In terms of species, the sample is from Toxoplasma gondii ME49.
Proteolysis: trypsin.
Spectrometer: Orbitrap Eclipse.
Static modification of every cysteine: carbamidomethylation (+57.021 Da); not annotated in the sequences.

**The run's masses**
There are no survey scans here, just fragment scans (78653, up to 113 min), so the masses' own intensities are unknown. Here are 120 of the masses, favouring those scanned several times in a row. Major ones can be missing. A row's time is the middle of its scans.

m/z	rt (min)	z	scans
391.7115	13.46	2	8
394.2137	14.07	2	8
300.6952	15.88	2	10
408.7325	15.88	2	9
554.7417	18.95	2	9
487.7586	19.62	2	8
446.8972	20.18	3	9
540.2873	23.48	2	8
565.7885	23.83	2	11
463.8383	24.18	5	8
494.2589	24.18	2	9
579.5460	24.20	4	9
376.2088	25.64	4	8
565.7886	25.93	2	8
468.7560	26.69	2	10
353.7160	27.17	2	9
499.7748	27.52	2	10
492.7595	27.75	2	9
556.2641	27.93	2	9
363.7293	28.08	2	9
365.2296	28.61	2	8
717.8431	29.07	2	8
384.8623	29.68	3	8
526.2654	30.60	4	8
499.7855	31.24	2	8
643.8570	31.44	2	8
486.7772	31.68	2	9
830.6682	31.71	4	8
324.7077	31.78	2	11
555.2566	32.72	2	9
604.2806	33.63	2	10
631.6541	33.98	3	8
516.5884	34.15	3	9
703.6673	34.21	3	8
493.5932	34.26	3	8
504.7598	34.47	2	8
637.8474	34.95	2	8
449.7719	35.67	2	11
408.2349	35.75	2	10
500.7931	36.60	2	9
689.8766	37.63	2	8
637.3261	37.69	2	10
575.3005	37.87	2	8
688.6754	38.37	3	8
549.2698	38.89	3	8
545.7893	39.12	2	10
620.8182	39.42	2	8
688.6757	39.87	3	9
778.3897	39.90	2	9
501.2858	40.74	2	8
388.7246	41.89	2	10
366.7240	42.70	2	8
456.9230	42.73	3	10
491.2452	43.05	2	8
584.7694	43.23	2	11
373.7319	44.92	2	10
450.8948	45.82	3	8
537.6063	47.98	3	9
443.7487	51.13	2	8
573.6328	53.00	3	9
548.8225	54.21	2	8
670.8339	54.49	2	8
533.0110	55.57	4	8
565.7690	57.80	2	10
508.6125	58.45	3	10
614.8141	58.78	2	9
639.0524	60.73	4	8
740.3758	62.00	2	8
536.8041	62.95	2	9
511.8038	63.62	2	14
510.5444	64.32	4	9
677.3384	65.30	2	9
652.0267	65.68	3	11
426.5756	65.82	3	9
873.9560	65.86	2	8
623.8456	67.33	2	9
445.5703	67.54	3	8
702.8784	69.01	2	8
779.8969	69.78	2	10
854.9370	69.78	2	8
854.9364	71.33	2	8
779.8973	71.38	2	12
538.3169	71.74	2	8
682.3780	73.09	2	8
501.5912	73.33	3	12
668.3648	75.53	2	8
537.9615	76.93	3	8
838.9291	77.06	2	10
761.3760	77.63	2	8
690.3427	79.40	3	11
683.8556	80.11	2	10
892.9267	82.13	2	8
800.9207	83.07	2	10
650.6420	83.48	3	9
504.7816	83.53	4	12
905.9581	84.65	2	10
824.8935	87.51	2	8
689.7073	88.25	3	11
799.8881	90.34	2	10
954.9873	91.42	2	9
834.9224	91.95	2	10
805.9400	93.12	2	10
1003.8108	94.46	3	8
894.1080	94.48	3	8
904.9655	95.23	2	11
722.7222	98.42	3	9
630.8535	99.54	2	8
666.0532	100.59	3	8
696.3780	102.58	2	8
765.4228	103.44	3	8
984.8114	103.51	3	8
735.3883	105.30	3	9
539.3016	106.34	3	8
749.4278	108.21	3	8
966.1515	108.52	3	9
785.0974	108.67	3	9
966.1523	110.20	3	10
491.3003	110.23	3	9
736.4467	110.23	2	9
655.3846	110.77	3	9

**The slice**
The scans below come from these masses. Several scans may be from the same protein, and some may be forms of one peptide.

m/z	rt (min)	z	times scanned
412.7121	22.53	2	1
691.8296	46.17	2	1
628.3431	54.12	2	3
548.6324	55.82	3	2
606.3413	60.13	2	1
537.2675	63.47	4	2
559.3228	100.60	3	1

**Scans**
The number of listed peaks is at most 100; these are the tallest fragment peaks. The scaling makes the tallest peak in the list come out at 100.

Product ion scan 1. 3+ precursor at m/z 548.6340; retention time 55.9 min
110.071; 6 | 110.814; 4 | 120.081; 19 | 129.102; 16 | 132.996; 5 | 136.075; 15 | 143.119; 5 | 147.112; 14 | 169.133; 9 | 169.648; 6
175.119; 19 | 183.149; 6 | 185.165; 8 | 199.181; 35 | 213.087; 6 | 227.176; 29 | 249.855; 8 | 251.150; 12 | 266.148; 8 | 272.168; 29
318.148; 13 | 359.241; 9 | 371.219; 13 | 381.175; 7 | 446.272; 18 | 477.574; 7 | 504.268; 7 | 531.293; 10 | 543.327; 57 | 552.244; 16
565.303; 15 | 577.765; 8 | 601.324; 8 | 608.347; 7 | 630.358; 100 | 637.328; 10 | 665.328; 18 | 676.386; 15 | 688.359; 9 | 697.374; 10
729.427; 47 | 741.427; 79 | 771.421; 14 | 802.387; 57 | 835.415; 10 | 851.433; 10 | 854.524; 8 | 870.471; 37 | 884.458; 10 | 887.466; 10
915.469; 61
Candidates:
#1 LHPPADGGGLVSPSALR | 99%
Annotation: 175.119: y(1) | 359.241: y(3) | 446.272: y(4) | 543.327: y(5) | 272.168: y(5)^2 | 630.358: y(6) | 729.427: y(7) | 697.374: y(15)^2 | 251.150: b(2) | 802.387: b(9) | 915.469: b(10) | 381.175: int. PPAD | 110.071: imm(H)

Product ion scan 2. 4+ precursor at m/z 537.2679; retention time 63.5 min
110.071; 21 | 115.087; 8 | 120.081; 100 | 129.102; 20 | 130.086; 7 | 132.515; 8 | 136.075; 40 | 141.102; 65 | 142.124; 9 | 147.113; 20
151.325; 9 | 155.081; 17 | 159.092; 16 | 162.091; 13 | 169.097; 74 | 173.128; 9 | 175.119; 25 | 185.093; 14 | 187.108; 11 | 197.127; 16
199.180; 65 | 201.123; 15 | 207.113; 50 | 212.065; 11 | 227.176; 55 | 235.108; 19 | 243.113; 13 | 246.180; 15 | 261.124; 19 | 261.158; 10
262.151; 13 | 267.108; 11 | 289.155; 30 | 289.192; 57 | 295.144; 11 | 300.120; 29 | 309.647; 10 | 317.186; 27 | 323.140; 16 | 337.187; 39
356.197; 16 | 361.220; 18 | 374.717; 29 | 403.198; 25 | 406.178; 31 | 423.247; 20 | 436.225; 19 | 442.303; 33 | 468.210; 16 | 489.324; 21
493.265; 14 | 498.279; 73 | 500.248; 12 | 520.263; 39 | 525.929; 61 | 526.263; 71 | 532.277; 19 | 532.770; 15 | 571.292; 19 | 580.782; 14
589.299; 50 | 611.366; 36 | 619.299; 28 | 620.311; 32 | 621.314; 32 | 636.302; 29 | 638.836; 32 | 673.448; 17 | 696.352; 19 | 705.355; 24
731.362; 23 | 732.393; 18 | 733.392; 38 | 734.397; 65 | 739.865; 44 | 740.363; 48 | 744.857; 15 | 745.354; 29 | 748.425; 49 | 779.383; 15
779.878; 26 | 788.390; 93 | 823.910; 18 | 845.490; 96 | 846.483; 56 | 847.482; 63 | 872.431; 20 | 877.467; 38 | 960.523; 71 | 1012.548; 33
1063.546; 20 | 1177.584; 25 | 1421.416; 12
Candidates:
#1 FSPAPAPSDVNWEHLHVSR | 99%
Annotation: 175.119: y(1) | 262.151: y(2) | 361.220: y(3) | 498.279: y(4) | 611.366: y(5) | 748.425: y(6) | 374.717: y(6)^2 | 877.467: y(7) | 1063.546: y(8) | 532.277: y(8)^2 | 1177.584: y(9) | 589.299: y(9)^2 | 638.836: y(10)^2 | 696.352: y(11)^2 | 739.865: y(12)^2 | 788.390: y(13)^2 | 525.929: y(13)^3 | 823.910: y(14)^2 | 872.431: y(15)^2 | 235.108: b(2) | 403.198: b(4) | 500.248: b(5) | 571.292: b(6) | 580.782: y(9)-NH3^2 | 779.383: y(13)-H2O^2 | 779.878: y(13)-NH3^2 | 207.113: a(2) | 532.770: prec-H2O^4 | 300.120: int. PSD | 337.187: int. PAPA | 468.210: int. PAPSD | 110.071: imm(H) | 120.081: imm(F) | 159.092: imm(W) | 526.263: y(13)^3 13C | 740.363: y(12)^2 13C

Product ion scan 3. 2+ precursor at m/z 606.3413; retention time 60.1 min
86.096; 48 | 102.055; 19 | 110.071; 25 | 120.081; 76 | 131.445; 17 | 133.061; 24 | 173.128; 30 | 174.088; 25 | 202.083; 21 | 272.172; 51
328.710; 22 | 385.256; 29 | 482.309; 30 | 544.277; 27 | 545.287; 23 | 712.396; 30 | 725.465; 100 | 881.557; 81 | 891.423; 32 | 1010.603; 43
Candidates:
#1 NSEGVQVLLPR | 99%
Annotation: 272.172: y(2) | 385.256: y(3) | 725.465: y(6) | 881.557: y(8) | 1010.603: y(9) | 202.083: b(2) | 174.088: a(2) | 86.096: imm(L/I) | 102.055: imm(E)

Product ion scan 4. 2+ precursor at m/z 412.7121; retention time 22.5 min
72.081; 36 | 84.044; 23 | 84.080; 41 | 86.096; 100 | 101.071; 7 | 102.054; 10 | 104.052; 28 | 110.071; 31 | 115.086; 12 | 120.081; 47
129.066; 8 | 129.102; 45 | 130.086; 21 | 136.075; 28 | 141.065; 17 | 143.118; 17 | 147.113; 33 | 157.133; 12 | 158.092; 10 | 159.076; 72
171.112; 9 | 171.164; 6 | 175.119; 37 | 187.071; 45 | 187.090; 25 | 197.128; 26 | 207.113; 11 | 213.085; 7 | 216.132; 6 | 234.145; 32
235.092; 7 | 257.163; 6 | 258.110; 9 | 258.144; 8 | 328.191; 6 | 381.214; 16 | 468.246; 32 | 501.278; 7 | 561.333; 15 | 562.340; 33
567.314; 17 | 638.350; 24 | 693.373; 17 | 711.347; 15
Candidates:
#1 DAAVSFSK | 99%
Annotation: 147.113: y(1) | 234.145: y(2) | 381.214: y(3) | 468.246: y(4) | 567.314: y(5) | 638.350: y(6) | 187.071: b(2) | 258.110: b(3) | 129.102: y(1)-H2O | 130.086: y(1)-NH3 | 216.132: y(2)-H2O | 159.076: a(2) | 258.144: int. AVS | 72.081: imm(V) | 84.080: imm(K-NH3) | 120.081: imm(F)

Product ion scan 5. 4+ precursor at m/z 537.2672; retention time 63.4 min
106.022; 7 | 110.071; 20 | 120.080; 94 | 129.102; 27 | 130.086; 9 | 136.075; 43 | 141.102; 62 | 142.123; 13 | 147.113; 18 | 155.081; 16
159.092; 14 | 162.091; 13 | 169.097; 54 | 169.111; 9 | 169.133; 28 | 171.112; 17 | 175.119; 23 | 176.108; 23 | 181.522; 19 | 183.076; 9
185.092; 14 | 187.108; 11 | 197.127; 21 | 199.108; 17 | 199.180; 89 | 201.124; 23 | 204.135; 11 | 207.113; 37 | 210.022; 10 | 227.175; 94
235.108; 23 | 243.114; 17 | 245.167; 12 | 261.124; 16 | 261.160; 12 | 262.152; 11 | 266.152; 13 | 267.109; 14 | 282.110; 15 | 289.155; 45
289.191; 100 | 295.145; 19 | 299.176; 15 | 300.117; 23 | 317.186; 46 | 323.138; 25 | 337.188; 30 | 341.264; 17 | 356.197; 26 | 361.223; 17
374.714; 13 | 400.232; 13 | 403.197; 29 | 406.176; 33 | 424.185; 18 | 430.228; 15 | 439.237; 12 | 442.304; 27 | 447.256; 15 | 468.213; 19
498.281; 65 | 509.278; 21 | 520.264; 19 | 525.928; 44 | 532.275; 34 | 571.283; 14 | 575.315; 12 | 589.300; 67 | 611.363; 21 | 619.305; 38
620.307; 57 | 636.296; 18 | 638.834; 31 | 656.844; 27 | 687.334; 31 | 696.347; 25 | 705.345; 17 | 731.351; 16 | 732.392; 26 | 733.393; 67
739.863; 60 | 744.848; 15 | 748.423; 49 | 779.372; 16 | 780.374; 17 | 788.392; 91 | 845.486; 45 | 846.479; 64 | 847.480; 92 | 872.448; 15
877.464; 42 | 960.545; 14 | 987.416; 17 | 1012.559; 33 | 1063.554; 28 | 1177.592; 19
Same precursor as scan 2 and at about the same time. Shared peaks include scan 2's y(9), y(9)^2, y(10)^2, y(11)^2, y(12)^2, y(13)^2, y(13)^3 and y(15)^2.
Candidates:
#1 FSPAPAPSDVNWEHLHVSR | 99%
Annotation: 175.119: y(1) | 262.152: y(2) | 361.223: y(3) | 498.281: y(4) | 611.363: y(5) | 748.423: y(6) | 374.714: y(6)^2 | 877.464: y(7) | 439.237: y(7)^2 | 1063.554: y(8) | 532.275: y(8)^2 | 1177.592: y(9) | 589.300: y(9)^2 | 638.834: y(10)^2 | 696.347: y(11)^2 | 739.863: y(12)^2 | 788.392: y(13)^2 | 525.928: y(13)^3 | 872.448: y(15)^2 | 235.108: b(2) | 403.197: b(4) | 571.283: b(6) | 430.228: y(7)-H2O^2 | 687.334: y(11)-H2O^2 | 731.351: y(12)-NH3^2 | 779.372: y(13)-H2O^2 | 207.113: a(2) | 266.152: int. PAP | 282.110: int. PSD-H2O | 300.117: int. PSD | 337.188: int. PAPA | 468.213: int. PAPSD | 110.071: imm(H) | 120.080: imm(F) | 159.092: imm(W)

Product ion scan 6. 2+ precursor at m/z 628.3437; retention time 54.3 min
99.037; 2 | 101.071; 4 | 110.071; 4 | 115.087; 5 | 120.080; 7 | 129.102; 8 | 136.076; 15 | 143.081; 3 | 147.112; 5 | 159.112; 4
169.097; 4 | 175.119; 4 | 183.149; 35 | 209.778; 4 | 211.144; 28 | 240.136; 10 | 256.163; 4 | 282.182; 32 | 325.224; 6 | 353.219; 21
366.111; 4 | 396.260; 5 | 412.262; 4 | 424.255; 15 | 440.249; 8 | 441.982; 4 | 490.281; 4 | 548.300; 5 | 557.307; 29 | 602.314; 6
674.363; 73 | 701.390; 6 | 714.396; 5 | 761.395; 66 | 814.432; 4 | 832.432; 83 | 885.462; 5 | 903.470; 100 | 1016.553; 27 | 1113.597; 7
Candidates:
#1 AAPLAASPSPFAR | 99%
Annotation: 175.119: y(1) | 490.281: y(4) | 674.363: y(6) | 761.395: y(7) | 832.432: y(8) | 903.470: y(9) | 1016.553: y(10) | 1113.597: y(11) | 557.307: y(11)^2 | 143.081: b(2) | 240.136: b(3) | 353.219: b(4) | 424.255: b(5) | 885.462: y(9)-H2O | 548.300: y(11)-H2O^2 | 115.087: a(2) | 325.224: a(4) | 396.260: a(5) | 169.097: int. AP | 183.149: int. PL-CO | 211.144: int. PL | 282.182: int. APL | 440.249: int. PLAAS | 120.080: imm(F)

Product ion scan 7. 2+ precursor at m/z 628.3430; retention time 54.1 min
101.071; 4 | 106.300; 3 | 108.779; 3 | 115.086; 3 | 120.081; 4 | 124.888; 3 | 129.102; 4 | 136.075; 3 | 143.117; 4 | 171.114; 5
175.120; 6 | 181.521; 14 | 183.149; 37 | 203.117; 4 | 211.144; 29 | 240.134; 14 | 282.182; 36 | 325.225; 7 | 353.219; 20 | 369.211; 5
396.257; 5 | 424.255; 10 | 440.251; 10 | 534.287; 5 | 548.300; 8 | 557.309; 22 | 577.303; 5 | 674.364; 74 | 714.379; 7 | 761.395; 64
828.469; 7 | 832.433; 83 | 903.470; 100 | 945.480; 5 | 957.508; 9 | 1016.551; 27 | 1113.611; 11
Same precursor as scan 6 and at about the same time. Recurring here: that scan's y(1), y(6), y(7), y(8), y(9), y(10), y(11) and y(11)^2.
Candidates:
#1 AAPLAASPSPFAR | 99%
Annotation: 175.120: y(1) | 577.303: y(5) | 674.364: y(6) | 761.395: y(7) | 832.433: y(8) | 903.470: y(9) | 1016.551: y(10) | 1113.611: y(11) | 557.309: y(11)^2 | 240.134: b(3) | 353.219: b(4) | 424.255: b(5) | 548.300: y(11)-H2O^2 | 115.086: a(2) | 325.225: a(4) | 183.149: int. PL-CO | 211.144: int. PL | 282.182: int. APL | 440.251: int. PLAAS | 120.081: imm(F)

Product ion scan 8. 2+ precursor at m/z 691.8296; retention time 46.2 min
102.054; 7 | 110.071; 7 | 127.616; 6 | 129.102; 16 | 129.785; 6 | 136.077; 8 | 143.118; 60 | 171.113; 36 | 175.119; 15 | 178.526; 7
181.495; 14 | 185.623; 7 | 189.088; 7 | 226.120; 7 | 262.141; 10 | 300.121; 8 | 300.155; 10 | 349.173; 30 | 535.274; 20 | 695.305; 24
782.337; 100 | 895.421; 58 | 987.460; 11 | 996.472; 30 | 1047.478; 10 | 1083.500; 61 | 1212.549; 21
Candidates:
#1 GLESTLSCSVSDK | 99%
Annotation: 262.141: y(2) | 349.173: y(3) | 535.274: y(5) | 695.305: y(6) | 782.337: y(7) | 895.421: y(8) | 996.472: y(9) | 1083.500: y(10) | 1212.549: y(11) | 171.113: b(2) | 300.155: b(3) | 129.102: y(1)-H2O | 143.118: a(2) | 189.088: int. ST | 102.054: imm(E)

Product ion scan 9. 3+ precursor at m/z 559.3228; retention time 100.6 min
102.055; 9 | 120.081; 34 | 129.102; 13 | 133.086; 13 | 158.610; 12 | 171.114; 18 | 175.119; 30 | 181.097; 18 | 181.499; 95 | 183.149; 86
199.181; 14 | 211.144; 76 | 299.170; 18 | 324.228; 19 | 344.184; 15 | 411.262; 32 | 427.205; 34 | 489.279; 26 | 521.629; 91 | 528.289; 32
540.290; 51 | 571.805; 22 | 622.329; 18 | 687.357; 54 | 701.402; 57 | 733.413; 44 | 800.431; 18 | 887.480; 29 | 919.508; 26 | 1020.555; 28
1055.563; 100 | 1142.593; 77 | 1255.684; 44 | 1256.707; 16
Candidates:
#1 LPPLLSPASLFLHDR | 99%
Annotation: 175.119: y(1) | 427.205: y(3) | 540.290: y(4) | 687.357: y(5) | 344.184: y(5)^2 | 800.431: y(6) | 887.480: y(7) | 1055.563: y(9) | 528.289: y(9)^2 | 1142.593: y(10) | 571.805: y(10)^2 | 1255.684: y(11) | 733.413: y(13)^2 | 489.279: y(13)^3 | 521.629: y(14)^3 | 211.144: b(2) | 183.149: a(2) | 324.228: int. PLL | 411.262: int. PLLS | 120.081: imm(F)

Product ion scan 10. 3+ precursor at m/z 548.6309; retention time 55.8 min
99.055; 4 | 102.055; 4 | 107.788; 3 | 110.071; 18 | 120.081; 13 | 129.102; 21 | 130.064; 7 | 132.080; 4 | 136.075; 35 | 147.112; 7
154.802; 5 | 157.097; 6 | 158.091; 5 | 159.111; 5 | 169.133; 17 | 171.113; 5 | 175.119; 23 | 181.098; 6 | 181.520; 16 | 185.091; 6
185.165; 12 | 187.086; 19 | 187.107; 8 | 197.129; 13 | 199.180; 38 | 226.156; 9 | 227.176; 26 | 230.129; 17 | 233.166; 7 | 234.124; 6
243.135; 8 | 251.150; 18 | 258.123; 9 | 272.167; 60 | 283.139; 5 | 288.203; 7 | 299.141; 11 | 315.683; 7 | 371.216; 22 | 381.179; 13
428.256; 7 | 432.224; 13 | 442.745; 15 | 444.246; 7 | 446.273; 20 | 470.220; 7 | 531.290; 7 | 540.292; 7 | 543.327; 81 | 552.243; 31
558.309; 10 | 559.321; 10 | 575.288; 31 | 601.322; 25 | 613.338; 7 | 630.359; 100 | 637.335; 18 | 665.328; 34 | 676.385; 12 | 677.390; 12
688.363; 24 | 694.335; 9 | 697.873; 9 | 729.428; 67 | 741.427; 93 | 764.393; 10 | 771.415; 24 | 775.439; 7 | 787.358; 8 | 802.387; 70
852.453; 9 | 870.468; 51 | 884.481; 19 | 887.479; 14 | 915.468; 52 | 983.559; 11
The same precursor as scan 1 and at about the same time. Recurring here: that scan's b(9), b(10), y(1), y(4), y(5), y(5)^2, y(6) and y(7).
Candidates:
#1 LHPPADGGGLVSPSALR | 90%
Annotation: 175.119: y(1) | 288.203: y(2) | 446.273: y(4) | 543.327: y(5) | 272.167: y(5)^2 | 630.359: y(6) | 315.683: y(6)^2 | 729.428: y(7) | 251.150: b(2) | 802.387: b(9) | 915.468: b(10) | 158.091: y(1)-NH3 | 613.338: y(6)-NH3 | 887.479: a(10) | 381.179: int. PPAD | 110.071: imm(H)

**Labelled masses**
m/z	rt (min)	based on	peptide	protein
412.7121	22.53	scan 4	DAAVSFSK	Transmembrane protein (S8GK54)
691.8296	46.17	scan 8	GLESTLSCSVSDK	Transmembrane protein (S8GK54)
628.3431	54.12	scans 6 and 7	AAPLAASPSPFAR	Transmembrane protein (S8GK54)
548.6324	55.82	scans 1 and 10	LHPPADGGGLVSPSALR	Transmembrane protein (S8GK54)
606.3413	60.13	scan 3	NSEGVQVLLPR	Transmembrane protein (S8GK54)
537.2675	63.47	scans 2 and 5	FSPAPAPSDVNWEHLHVSR	Transmembrane protein (S8GK54)
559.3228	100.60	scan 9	LPPLLSPASLFLHDR	Transmembrane protein (S8GK54)

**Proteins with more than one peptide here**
- Scans 1, 2, 3, 4, 5, 6, 7, 8, 9 and 10: 7 peptides of Transmembrane protein (TGME49_232120, S8GK54). These scans cover residues 1205-1217, 1402-1418, 1455-1467, 1471-1485, 1646-1653, 1656-1674 and 1993-2003 of its 2026 residues.